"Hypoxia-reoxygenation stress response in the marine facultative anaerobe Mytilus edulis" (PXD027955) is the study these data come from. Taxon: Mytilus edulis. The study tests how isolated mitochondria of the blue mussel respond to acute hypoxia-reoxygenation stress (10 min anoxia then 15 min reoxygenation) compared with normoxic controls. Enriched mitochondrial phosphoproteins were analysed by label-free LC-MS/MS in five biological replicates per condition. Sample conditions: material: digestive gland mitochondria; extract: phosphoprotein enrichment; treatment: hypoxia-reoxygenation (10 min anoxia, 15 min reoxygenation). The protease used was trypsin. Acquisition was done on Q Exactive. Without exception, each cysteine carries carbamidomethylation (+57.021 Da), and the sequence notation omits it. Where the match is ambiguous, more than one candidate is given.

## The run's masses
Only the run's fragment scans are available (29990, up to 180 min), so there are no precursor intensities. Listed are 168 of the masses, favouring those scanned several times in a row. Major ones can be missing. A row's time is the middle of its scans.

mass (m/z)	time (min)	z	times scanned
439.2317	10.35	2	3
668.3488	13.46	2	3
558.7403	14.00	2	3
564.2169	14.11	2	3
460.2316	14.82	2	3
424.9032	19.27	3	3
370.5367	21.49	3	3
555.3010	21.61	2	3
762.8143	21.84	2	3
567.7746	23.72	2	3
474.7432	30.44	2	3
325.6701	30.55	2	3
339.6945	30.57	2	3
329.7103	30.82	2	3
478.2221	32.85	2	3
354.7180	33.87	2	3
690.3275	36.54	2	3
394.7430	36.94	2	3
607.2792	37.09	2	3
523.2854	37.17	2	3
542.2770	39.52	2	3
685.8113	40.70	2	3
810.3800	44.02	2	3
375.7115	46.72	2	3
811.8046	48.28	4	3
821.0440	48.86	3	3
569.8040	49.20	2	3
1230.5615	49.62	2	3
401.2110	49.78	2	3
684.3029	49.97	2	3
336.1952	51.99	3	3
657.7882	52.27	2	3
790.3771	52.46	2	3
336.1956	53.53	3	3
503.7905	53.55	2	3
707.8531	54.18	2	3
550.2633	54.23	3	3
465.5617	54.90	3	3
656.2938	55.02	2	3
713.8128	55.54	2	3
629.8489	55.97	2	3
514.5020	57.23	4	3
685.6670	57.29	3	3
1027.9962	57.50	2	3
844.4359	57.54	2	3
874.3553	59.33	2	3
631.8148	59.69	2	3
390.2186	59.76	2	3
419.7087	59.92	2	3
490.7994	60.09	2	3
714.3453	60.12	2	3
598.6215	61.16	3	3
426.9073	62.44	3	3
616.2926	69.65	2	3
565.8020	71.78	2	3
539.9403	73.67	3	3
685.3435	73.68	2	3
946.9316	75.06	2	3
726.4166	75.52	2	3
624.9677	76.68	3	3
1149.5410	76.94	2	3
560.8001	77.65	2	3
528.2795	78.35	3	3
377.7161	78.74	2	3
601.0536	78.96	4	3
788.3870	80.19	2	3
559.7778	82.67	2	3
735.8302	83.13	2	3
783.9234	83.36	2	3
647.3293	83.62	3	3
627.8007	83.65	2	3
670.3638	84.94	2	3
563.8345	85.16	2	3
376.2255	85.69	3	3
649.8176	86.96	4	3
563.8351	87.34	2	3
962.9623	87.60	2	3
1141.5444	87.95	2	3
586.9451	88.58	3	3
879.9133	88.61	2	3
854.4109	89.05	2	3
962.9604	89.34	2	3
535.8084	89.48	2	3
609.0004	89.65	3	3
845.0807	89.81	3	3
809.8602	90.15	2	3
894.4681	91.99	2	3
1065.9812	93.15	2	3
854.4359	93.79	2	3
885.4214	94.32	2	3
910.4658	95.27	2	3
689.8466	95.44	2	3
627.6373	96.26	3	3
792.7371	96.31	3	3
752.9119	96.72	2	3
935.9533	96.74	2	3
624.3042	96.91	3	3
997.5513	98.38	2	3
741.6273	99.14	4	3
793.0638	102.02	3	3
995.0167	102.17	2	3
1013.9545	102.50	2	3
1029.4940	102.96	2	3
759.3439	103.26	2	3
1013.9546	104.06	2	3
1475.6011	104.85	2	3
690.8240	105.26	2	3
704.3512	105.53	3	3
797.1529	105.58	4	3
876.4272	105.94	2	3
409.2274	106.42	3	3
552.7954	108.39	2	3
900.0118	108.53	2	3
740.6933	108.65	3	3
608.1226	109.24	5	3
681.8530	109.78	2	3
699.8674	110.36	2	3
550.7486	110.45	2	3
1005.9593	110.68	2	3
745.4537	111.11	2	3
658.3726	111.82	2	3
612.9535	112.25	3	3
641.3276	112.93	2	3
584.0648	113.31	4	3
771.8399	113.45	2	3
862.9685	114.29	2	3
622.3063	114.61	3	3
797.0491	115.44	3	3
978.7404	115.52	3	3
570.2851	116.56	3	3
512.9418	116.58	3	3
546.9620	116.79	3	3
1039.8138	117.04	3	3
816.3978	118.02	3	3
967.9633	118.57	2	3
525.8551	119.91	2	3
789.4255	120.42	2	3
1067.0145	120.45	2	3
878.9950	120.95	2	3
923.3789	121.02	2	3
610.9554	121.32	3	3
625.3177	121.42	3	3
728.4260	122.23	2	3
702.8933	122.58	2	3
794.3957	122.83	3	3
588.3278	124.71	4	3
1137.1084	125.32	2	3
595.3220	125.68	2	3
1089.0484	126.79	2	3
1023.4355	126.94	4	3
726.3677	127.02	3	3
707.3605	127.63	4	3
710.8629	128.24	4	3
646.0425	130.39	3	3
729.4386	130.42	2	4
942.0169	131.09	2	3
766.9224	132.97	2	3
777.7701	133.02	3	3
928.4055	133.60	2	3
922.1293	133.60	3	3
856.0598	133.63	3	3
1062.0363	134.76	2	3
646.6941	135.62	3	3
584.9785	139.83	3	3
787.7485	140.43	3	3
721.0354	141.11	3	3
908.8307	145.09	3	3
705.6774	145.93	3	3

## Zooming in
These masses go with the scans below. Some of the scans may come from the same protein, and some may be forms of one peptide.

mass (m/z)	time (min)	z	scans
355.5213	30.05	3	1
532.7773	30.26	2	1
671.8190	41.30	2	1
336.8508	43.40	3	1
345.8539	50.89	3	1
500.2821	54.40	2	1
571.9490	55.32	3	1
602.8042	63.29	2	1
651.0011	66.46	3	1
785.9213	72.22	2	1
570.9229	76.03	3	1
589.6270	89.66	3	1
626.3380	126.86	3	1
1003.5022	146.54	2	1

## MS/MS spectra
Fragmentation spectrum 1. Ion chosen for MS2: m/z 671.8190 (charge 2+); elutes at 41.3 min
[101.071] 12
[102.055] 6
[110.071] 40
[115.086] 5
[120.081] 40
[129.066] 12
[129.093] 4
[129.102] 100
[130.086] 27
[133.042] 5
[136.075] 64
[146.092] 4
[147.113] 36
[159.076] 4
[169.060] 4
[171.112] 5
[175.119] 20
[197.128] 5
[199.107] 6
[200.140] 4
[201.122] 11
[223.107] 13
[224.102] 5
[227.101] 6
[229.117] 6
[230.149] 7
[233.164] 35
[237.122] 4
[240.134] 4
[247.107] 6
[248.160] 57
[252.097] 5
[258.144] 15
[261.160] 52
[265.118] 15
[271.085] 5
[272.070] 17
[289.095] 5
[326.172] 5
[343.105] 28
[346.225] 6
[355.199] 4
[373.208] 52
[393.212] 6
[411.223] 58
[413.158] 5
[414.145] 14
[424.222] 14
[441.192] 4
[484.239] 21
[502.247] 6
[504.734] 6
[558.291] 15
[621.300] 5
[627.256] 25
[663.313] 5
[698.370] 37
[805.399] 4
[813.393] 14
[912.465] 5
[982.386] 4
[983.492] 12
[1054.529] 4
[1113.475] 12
Matches: {"QCAAVDPVEPEK": "firm"}
Identified fragments: 101.071 (a1); 102.055 (E immonium); 129.102 (y1-H2O); 130.086 (y1-NH3); 133.042 (C(cam) immonium); 147.113 (y1); 258.144 (y2-H2O); 271.085 (b2-H2O); 272.070 (b2-NH3); 289.095 (b2); 326.172 (internal-PVE); 343.105 (b3-NH3); 355.199 (y3-H2O); 373.208 (y3); 411.223 (internal-VDPV); 413.158 (b4-H2O); 414.145 (b4-NH3); 484.239 (y4-H2O); 502.247 (y4); 627.256 (b6-H2O); 663.313 (p-NH3²⁺); 698.370 (y6); 813.393 (y7); 912.465 (y8); 983.492 (y9); 1054.529 (y10)

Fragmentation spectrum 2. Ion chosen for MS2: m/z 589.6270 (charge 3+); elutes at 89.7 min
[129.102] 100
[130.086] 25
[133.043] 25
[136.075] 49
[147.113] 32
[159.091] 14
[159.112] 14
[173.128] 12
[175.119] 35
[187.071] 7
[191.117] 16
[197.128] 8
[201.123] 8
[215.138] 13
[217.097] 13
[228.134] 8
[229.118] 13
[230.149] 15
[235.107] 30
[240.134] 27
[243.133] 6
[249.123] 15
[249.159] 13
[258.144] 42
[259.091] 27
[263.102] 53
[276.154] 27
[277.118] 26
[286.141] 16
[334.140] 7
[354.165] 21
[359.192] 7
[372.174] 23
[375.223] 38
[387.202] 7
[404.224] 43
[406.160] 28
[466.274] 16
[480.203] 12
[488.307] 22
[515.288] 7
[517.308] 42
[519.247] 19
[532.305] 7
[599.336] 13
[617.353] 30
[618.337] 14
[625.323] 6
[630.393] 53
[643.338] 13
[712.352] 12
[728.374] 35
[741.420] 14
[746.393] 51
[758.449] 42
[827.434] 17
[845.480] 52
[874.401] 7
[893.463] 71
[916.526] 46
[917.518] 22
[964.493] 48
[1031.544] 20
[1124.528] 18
Matches: {"TKEGVQCAFEELVEK": "firm"}
Identified fragments: 129.102 (y1-H2O); 130.086 (y1-NH3); 133.043 (C(cam) immonium); 147.113 (y1); 230.149 (b2); 258.144 (b5²⁺); 276.154 (y2); 286.141 (internal-EGV); 354.165 (internal-EEL-H2O); 359.192 (b3); 372.174 (internal-EEL); 375.223 (y3); 406.160 (internal-FEE); 488.307 (y4); 515.288 (b5); 519.247 (internal-FEEL); 599.336 (y5-H2O); 617.353 (y5); 625.323 (b6-H2O); 643.338 (b6); 728.374 (y6-H2O); 746.393 (y6); 874.401 (b8); 893.463 (y7); 964.493 (y8); 1124.528 (y9)

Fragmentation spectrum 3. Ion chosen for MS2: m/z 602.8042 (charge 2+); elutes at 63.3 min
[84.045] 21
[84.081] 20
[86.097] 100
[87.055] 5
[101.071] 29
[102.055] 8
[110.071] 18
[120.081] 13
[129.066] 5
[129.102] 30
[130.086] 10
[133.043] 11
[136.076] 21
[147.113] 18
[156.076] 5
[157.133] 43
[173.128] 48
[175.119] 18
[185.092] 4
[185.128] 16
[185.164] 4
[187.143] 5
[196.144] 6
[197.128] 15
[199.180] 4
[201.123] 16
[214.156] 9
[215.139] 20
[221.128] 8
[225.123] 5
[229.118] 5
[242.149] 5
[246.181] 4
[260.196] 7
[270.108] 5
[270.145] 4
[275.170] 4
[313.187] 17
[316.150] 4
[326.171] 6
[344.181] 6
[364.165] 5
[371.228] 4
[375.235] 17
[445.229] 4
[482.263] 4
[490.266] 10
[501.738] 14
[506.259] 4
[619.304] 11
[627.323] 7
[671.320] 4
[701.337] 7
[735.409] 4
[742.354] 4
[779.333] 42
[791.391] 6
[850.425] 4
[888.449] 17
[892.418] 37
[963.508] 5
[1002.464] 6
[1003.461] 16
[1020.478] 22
Matches: {"AIQICEDSIR": "firm"}
Identified fragments: 84.045 (E-H2O immonium); 86.097 (L/I immonium); 101.071 (Q immonium); 102.055 (E immonium); 133.043 (C(cam) immonium); 157.133 (a2); 173.128 (internal-SI-CO); 175.119 (y1); 185.128 (b2); 201.123 (internal-SI); 214.156 (internal-IQ-CO); 242.149 (internal-IQ); 313.187 (b3); 316.150 (internal-DSI); 375.235 (y3); 490.266 (y4); 501.738 (y8-H2O²⁺); 619.304 (y5); 779.333 (y6); 892.418 (y7); 1002.464 (y8-H2O); 1020.478 (y8)

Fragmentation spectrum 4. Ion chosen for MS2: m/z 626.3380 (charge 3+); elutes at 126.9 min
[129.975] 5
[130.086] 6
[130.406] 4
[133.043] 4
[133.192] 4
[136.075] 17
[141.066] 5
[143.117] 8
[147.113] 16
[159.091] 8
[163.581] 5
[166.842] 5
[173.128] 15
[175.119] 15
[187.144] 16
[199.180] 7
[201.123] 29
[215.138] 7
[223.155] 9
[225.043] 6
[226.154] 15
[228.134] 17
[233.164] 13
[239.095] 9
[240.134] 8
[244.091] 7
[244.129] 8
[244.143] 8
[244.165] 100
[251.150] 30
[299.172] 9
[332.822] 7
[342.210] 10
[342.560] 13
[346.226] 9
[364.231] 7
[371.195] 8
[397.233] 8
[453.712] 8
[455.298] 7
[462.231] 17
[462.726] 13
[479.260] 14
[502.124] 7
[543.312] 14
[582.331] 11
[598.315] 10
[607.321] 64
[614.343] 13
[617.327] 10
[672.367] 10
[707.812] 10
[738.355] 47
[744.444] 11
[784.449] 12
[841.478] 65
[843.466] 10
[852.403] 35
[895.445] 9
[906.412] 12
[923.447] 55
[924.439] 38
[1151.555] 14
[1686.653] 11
Matches: {"HLLDQMNALGGLAALDPK": "firm"}
Identified fragments: 130.086 (y1-NH3); 147.113 (y1); 223.155 (a2); 226.154 (y2-H2O); 228.134 (internal-LGG); 240.134 (b4²⁺); 244.091 (internal-DQ); 244.165 (y2); 251.150 (b2); 299.172 (internal-NAL); 346.226 (b3-H2O); 364.231 (b3); 371.195 (internal-AALD); 453.712 (b8-NH3²⁺); 479.260 (b4); 543.312 (y5); 607.321 (b5); 614.343 (y6); 738.355 (b6); 784.449 (y8); 841.478 (y9); 852.403 (b7); 895.445 (a8); 906.412 (b8-NH3); 923.447 (b8)

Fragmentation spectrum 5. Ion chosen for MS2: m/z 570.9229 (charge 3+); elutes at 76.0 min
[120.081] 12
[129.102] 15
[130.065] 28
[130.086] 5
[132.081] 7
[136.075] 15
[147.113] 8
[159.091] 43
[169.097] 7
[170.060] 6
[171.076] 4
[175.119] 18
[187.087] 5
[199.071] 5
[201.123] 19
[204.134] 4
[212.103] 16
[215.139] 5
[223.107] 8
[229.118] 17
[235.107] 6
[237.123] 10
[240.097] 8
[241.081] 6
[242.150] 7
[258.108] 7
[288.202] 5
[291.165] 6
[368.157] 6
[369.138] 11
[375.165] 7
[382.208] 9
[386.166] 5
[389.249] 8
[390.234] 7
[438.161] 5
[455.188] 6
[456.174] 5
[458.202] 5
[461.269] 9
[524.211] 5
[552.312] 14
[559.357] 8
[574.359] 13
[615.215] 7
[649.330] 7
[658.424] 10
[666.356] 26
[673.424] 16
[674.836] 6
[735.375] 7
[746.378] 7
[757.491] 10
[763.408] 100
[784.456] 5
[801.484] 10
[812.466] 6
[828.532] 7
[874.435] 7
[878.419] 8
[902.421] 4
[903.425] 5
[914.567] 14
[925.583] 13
Matches: {"QEQSCWEPNYTIR": "firm"}
Identified fragments: 136.075 (Y immonium); 159.091 (W immonium); 175.119 (y1); 212.103 (internal-PN); 215.139 (internal-TI); 240.097 (b2-H2O); 241.081 (b2-NH3); 258.108 (b2); 288.202 (y2); 368.157 (b3-H2O); 369.138 (b3-NH3); 375.165 (internal-PNY); 382.208 (y6²⁺); 386.166 (b3); 389.249 (y3); 455.188 (b4-H2O); 456.174 (b4-NH3); 552.312 (y4); 615.215 (b5-H2O); 649.330 (y5-NH3); 666.356 (y5); 746.378 (y6-NH3); 763.408 (y6); 874.435 (y7-H2O)
Another precursor seems to contribute: VELQVIAVSGK (2+), giving 147.113 (y1); 204.134 (y2); 229.118 (b2); 291.165 (y3); 390.234 (y4); 461.269 (y5); 574.359 (y6); 673.424 (y7); 801.484 (y8); 914.567 (y9)

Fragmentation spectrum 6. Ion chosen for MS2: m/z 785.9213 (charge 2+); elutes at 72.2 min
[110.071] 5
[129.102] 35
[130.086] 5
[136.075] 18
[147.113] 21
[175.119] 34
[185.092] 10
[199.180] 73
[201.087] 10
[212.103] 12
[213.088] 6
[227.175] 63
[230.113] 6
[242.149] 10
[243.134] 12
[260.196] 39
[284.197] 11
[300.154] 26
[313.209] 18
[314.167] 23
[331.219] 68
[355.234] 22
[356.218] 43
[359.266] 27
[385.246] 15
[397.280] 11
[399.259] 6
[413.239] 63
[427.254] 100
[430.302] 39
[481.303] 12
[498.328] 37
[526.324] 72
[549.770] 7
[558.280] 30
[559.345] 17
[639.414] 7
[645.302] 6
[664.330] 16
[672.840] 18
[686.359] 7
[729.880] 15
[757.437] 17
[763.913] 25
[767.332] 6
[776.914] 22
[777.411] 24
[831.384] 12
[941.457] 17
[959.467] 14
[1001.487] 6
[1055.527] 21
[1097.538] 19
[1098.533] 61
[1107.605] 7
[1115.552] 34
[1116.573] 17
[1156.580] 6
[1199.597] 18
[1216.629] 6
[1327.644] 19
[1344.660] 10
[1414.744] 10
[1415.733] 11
Matches: {"IIQTPGLWESDRR": "good"}
Identified fragments: 175.119 (y1); 199.180 (a2); 227.175 (b2); 313.209 (y2-H2O); 331.219 (y2); 355.234 (b3); 549.770 (y9-NH3²⁺); 558.280 (y9²⁺); 645.302 (y5-NH3); 664.330 (y11-NH3²⁺); 672.840 (y11²⁺); 776.914 (p-H2O²⁺); 777.411 (p-NH3²⁺); 831.384 (y6-NH3); 1001.487 (y8-NH3); 1097.538 (y9-H2O); 1098.533 (y9-NH3); 1115.552 (y9); 1199.597 (y10-NH3); 1327.644 (y11-NH3); 1344.660 (y11)

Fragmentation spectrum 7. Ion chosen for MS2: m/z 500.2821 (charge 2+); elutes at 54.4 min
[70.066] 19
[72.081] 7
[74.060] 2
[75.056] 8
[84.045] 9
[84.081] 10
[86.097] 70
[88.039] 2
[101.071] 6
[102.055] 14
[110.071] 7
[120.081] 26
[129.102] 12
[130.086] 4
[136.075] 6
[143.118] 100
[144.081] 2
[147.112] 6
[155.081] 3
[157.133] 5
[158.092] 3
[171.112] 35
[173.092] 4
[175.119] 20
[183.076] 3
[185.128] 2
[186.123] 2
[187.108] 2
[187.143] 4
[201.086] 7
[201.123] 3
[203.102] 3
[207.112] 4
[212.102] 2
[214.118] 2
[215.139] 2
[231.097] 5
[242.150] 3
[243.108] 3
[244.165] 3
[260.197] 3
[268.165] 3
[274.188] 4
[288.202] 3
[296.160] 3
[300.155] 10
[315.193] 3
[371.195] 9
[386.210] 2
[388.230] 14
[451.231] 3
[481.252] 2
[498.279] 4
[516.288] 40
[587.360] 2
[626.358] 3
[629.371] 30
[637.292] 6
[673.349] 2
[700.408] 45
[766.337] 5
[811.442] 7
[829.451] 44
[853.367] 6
Matches: {"GIEAIQNVR": "firm"}
Identified fragments: 72.081 (V immonium); 84.045 (E-H2O immonium); 86.097 (L/I immonium); 101.071 (Q immonium); 102.055 (E immonium); 143.118 (a2); 157.133 (internal-AI-CO); 158.092 (y1-NH3); 171.112 (b2); 173.092 (internal-EA-CO); 175.119 (y1); 183.076 (internal-EA-H2O); 185.128 (internal-AI); 186.123 (internal-NV-CO); 201.086 (internal-EA); 214.118 (internal-NV); 242.150 (internal-IQ); 243.108 (internal-QN); 274.188 (y2); 300.155 (b3); 315.193 (y5²⁺); 371.195 (b4); 388.230 (y3); 498.279 (y4-H2O); 516.288 (y4); 629.371 (y5); 700.408 (y6); 811.442 (y7-H2O); 829.451 (y7)

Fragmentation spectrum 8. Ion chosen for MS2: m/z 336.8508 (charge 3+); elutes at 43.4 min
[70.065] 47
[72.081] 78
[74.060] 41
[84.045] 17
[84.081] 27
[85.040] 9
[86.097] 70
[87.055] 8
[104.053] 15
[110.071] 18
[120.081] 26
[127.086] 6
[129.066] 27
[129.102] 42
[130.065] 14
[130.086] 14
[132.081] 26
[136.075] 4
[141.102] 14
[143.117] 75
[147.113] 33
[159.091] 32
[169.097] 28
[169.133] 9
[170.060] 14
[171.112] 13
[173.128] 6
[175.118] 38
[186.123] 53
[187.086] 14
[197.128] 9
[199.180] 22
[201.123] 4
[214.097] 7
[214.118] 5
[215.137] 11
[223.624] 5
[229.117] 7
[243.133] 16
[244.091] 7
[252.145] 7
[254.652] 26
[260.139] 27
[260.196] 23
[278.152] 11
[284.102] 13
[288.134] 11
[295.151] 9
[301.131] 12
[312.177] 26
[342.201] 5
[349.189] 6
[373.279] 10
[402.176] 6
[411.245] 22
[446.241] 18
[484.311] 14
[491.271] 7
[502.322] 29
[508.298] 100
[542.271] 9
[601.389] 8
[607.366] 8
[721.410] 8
Matches: {"TWNVPVHR": "firm"}
Identified fragments: 70.065 (P immonium); 72.081 (V immonium); 74.060 (a1); 87.055 (N immonium); 110.071 (H immonium); 159.091 (W immonium); 175.118 (y1); 254.652 (y4²⁺); 260.139 (a2); 288.134 (b2); 295.151 (y2-NH3); 312.177 (y2); 402.176 (b3); 411.245 (y3); 491.271 (y4-NH3); 508.298 (y4); 607.366 (y5); 721.410 (y6)

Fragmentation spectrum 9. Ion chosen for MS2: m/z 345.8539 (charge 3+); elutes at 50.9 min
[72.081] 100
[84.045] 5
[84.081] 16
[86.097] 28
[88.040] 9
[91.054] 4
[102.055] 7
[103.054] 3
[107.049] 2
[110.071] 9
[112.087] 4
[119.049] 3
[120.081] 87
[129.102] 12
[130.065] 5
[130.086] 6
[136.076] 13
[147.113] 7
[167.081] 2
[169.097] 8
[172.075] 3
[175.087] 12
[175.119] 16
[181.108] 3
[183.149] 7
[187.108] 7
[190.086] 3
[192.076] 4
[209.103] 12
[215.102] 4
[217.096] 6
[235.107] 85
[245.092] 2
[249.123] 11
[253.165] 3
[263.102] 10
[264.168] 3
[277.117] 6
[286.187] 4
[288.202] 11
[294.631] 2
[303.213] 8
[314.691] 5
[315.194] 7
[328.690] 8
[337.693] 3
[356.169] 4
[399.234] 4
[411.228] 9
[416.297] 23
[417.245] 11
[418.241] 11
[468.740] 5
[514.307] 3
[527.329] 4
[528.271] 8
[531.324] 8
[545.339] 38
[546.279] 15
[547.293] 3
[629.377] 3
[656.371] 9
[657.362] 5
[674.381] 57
Matches: {"VDFEEIRK": "firm"}
Identified fragments: 72.081 (V immonium); 84.045 (E-H2O immonium); 84.081 (K-NH3 immonium); 86.097 (L/I immonium); 88.040 (D immonium); 102.055 (E immonium); 112.087 (R-NH3 immonium); 120.081 (F immonium); 129.102 (y1-H2O); 130.086 (y1-NH3); 147.113 (y1); 187.108 (a2); 215.102 (b2); 235.107 (internal-DF-CO); 249.123 (internal-FE-CO); 263.102 (internal-DF); 264.168 (y4-H2O²⁺); 277.117 (internal-FE); 286.187 (y2-NH3); 303.213 (y2); 328.690 (y5-H2O²⁺); 337.693 (y5²⁺); 399.234 (internal-EIR); 411.228 (y6²⁺); 416.297 (y3); 468.740 (y7²⁺); 527.329 (y4-H2O); 545.339 (y4); 656.371 (y5-H2O); 674.381 (y5)

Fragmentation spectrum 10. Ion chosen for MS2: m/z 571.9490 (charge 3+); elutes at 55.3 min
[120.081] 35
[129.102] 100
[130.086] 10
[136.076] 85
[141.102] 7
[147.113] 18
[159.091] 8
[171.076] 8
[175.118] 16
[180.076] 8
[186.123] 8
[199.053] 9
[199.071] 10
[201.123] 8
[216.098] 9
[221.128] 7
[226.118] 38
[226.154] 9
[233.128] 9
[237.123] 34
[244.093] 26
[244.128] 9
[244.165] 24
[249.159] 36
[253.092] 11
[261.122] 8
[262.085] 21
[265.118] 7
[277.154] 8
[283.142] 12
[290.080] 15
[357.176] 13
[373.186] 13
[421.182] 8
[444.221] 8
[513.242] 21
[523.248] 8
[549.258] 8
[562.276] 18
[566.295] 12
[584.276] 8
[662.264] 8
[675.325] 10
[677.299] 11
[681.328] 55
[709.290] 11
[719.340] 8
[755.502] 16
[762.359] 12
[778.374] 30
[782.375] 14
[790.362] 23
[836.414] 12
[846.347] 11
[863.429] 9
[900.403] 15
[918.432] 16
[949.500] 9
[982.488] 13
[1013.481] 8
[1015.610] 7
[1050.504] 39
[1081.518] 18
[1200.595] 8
Matches: {"YINEIYKDSTENPK": "firm"}
Identified fragments: 129.102 (y1-H2O); 130.086 (y1-NH3); 136.076 (Y immonium); 147.113 (y1); 226.154 (y2-H2O); 244.128 (y4²⁺); 244.165 (y2); 249.159 (a2); 277.154 (b2); 357.176 (internal-INE); 373.186 (b3-H2O); 675.325 (y6); 719.340 (y12²⁺); 778.374 (b6-H2O); 790.362 (y7); 1081.518 (y9)

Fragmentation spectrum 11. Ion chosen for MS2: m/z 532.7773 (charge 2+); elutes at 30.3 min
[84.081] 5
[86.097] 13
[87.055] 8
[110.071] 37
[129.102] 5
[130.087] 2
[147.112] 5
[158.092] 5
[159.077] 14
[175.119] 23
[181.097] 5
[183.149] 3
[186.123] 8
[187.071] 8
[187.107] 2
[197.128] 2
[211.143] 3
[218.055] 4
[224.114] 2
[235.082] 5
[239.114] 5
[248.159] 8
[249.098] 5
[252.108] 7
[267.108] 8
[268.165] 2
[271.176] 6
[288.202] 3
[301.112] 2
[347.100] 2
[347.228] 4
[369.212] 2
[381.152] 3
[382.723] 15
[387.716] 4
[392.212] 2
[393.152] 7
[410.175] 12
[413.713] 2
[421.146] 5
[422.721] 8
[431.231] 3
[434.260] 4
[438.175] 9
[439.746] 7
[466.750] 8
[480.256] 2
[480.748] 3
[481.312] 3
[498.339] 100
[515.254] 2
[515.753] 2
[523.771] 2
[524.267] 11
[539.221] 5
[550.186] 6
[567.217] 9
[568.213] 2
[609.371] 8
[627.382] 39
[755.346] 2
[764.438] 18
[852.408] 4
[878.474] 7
Matches: {"DANHEPILR": "firm"}
Identified fragments: 86.097 (L/I immonium); 87.055 (N immonium); 110.071 (H immonium); 158.092 (y1-NH3); 159.077 (a2); 175.119 (y1); 183.149 (internal-PI-CO); 187.071 (b2); 211.143 (internal-PI); 224.114 (internal-NH-CO); 239.114 (internal-HE-CO); 249.098 (internal-HE-H2O); 252.108 (internal-NH); 267.108 (internal-HE); 271.176 (y2-NH3); 288.202 (y2); 301.112 (b3); 381.152 (internal-NHE); 382.723 (y6²⁺); 410.175 (a4); 421.146 (b4-NH3); 431.231 (y7-NH3²⁺); 438.175 (b4); 439.746 (y7²⁺); 466.750 (y8-NH3²⁺); 481.312 (y4-NH3); 498.339 (y4); 523.771 (p-H2O²⁺); 524.267 (p-NH3²⁺); 539.221 (a5); 550.186 (b5-NH3); 567.217 (b5); 609.371 (y5-H2O); 627.382 (y5); 764.438 (y6); 878.474 (y7)

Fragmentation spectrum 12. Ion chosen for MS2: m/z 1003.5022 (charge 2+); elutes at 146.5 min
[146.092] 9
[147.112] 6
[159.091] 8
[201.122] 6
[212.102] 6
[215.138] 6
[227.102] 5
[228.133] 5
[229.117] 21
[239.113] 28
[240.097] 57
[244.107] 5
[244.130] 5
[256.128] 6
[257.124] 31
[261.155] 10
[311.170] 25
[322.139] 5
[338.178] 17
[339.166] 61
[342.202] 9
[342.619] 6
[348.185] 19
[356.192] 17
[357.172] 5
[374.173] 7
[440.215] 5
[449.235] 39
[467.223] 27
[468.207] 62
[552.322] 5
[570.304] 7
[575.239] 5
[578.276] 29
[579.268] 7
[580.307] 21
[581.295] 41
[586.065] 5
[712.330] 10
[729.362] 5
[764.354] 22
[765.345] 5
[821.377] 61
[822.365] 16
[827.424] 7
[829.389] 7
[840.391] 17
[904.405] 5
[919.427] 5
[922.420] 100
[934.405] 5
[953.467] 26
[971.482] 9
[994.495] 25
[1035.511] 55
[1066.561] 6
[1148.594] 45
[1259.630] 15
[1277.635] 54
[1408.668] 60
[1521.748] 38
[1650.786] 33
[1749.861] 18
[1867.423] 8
Matches: {"QQVELMELITGWETSNK": "firm"}
Identified fragments: 147.112 (y1); 159.091 (W immonium); 201.122 (internal-VE-CO); 215.138 (internal-IT); 228.133 (internal-QV); 229.117 (internal-VE); 239.113 (b2-H2O); 240.097 (b2-NH3); 244.107 (internal-GW); 244.130 (y2-NH3); 257.124 (b2); 261.155 (y2); 338.178 (b3-H2O); 339.166 (b3-NH3); 342.202 (internal-VEL); 348.185 (y3); 356.192 (b3); 374.173 (internal-ELM); 449.235 (y4); 467.223 (b4-H2O); 468.207 (b4-NH3); 578.276 (y5); 580.307 (b5-H2O); 581.295 (b5-NH3); 712.330 (b6-NH3); 729.362 (b6); 764.354 (y6); 821.377 (y7); 840.391 (b7-H2O); 904.405 (y8-H2O); 922.420 (y8); 953.467 (b8-H2O); 971.482 (b8); 994.495 (p-H2O²⁺); 1035.511 (y9); 1066.561 (b9-H2O); 1148.594 (y10); 1259.630 (y11-H2O); 1277.635 (y11); 1408.668 (y12); 1521.748 (y13); 1650.786 (y14); 1749.861 (y15)

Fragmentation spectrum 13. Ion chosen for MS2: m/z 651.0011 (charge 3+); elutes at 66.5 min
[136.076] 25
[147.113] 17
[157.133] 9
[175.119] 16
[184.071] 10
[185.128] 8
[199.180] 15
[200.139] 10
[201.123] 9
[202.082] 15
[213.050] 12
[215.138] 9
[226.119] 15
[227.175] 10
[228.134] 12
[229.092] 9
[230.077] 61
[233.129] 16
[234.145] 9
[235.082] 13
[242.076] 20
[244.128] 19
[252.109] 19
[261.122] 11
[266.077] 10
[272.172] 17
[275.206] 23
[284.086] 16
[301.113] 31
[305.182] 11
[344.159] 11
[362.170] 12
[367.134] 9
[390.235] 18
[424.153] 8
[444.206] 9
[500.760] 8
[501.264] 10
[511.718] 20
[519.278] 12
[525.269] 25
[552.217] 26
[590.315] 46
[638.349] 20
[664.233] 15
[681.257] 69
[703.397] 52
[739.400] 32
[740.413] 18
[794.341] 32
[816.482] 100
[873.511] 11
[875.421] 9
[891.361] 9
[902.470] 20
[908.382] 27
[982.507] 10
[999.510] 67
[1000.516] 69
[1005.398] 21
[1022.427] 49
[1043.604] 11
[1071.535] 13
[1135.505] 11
Matches: {"NHDGQELNNILIAEDKK": "firm"}
Identified fragments: 147.113 (y1); 157.133 (internal-IA-CO); 184.071 (b3²⁺); 185.128 (internal-IA); 199.180 (internal-IL-CO); 200.139 (internal-LN-CO); 227.175 (internal-IL); 228.134 (internal-LN); 229.092 (internal-NN); 235.082 (b2-NH3); 244.128 (internal-DK); 252.109 (b2); 275.206 (y2); 301.113 (internal-DGQ); 367.134 (b3); 390.235 (y3); 424.153 (b4); 444.206 (internal-AEDK); 501.264 (y4-H2O); 511.718 (b9²⁺); 519.278 (y4); 552.217 (b5); 590.315 (y5); 664.233 (b6-NH3); 681.257 (b6); 703.397 (y6); 794.341 (b7); 816.482 (y7); 891.361 (b8-NH3); 908.382 (b8); 1005.398 (b9-NH3); 1022.427 (b9); 1043.604 (y9); 1135.505 (b10)

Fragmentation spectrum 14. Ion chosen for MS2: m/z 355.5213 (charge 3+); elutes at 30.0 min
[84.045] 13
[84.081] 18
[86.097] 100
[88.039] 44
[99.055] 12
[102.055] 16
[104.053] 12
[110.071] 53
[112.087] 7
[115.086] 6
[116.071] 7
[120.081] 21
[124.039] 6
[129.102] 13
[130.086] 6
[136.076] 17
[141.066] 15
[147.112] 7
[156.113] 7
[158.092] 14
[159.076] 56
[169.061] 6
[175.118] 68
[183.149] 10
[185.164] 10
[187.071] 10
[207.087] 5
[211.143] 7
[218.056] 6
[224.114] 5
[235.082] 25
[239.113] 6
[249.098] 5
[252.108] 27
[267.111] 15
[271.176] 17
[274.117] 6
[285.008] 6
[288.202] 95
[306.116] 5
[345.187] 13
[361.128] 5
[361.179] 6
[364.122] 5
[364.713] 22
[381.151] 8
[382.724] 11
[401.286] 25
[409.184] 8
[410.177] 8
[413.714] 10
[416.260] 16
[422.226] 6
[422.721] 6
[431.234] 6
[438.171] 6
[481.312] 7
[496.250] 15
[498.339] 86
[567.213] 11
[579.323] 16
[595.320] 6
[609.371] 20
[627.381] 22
Same neutral mass as scan 11, in a different charge state and at about the same time. Shared peaks include scan 11's b2, b4, b5, y1, y2, y4, y5 and y6²⁺.
Matches: {"DANHEPILR": "firm"}
Identified fragments: 84.045 (E-H2O immonium); 86.097 (L/I immonium); 88.039 (a1); 102.055 (E immonium); 110.071 (H immonium); 112.087 (R-NH3 immonium); 158.092 (y1-NH3); 159.076 (a2); 169.061 (b2-H2O); 175.118 (y1); 183.149 (internal-PI-CO); 187.071 (b2); 211.143 (internal-PI); 224.114 (internal-NH-CO); 252.108 (internal-NH); 271.176 (y2-NH3); 288.202 (y2); 381.151 (internal-NHE); 382.724 (y6²⁺); 401.286 (y3); 410.177 (a4); 431.234 (y7-NH3²⁺); 438.171 (b4); 481.312 (y4-NH3); 498.339 (y4); 567.213 (b5); 609.371 (y5-H2O); 627.381 (y5)

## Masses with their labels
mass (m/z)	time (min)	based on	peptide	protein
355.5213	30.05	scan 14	DANHEPILR	Phospholipid scramblase (A0A8S3S7P0)
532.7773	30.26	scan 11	DANHEPILR	Phospholipid scramblase (A0A8S3S7P0)
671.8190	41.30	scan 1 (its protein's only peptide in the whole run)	QCAAVDPVEPEK	hydroxyacylglutathione hydrolase (A0A8S3RCX3) (rests on one peptide)
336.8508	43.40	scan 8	TWNVPVHR	O-acyltransferase (A0A8S3RTR6)
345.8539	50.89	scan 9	VDFEEIRK	Uncharacterized protein (A0A8S3RFE0)
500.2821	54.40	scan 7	GIEAIQNVR	Uncharacterized protein (A0A8S3RFE0)
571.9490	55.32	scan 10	YINEIYKDSTENPK	CPT2 (A0A8S3TUW5)
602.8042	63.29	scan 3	AIQICEDSIR	Uncharacterized protein (A0A8S3RFE0)
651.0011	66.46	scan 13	NHDGQELNNILIAEDKK	CPT2 (A0A8S3TUW5)
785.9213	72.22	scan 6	IIQTPGLWESDRR	small monomeric GTPase (A0A8S3QD62)
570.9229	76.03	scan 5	QEQSCWEPNYTIR	Phospholipid scramblase (A0A8S3S7P0)
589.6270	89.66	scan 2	TKEGVQCAFEELVEK	small monomeric GTPase (A0A8S3QD62)
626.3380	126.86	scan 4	HLLDQMNALGGLAALDPK	Uncharacterized protein (A0A8S3RFE0)
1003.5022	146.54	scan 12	QQVELMELITGWETSNK	Phospholipid scramblase (A0A8S3S7P0)

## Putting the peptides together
- Scans 2 and 6: 2 peptides of small monomeric GTPase (MEDL_8410, A0A8S3QD62). These scans cover residues 154-181 of its 203 residues.
- Scans 3, 4, 7 and 9: 4 peptides of Uncharacterized protein (MEDL_21192, A0A8S3RFE0). These scans cover residues 9-18, 135-142, 147-155 and 236-253 of its 304 residues.
- Scans 5, 11, 12 and 14: 3 peptides of Phospholipid scramblase (MEDL_26942, A0A8S3S7P0). These scans cover residues 124-140 and 225-246 of its 334 residues.
- Scans 10 and 13: 2 peptides of CPT2 (MEDL_45356, A0A8S3TUW5). These scans cover residues 101-117 and 373-386 of its 649 residues.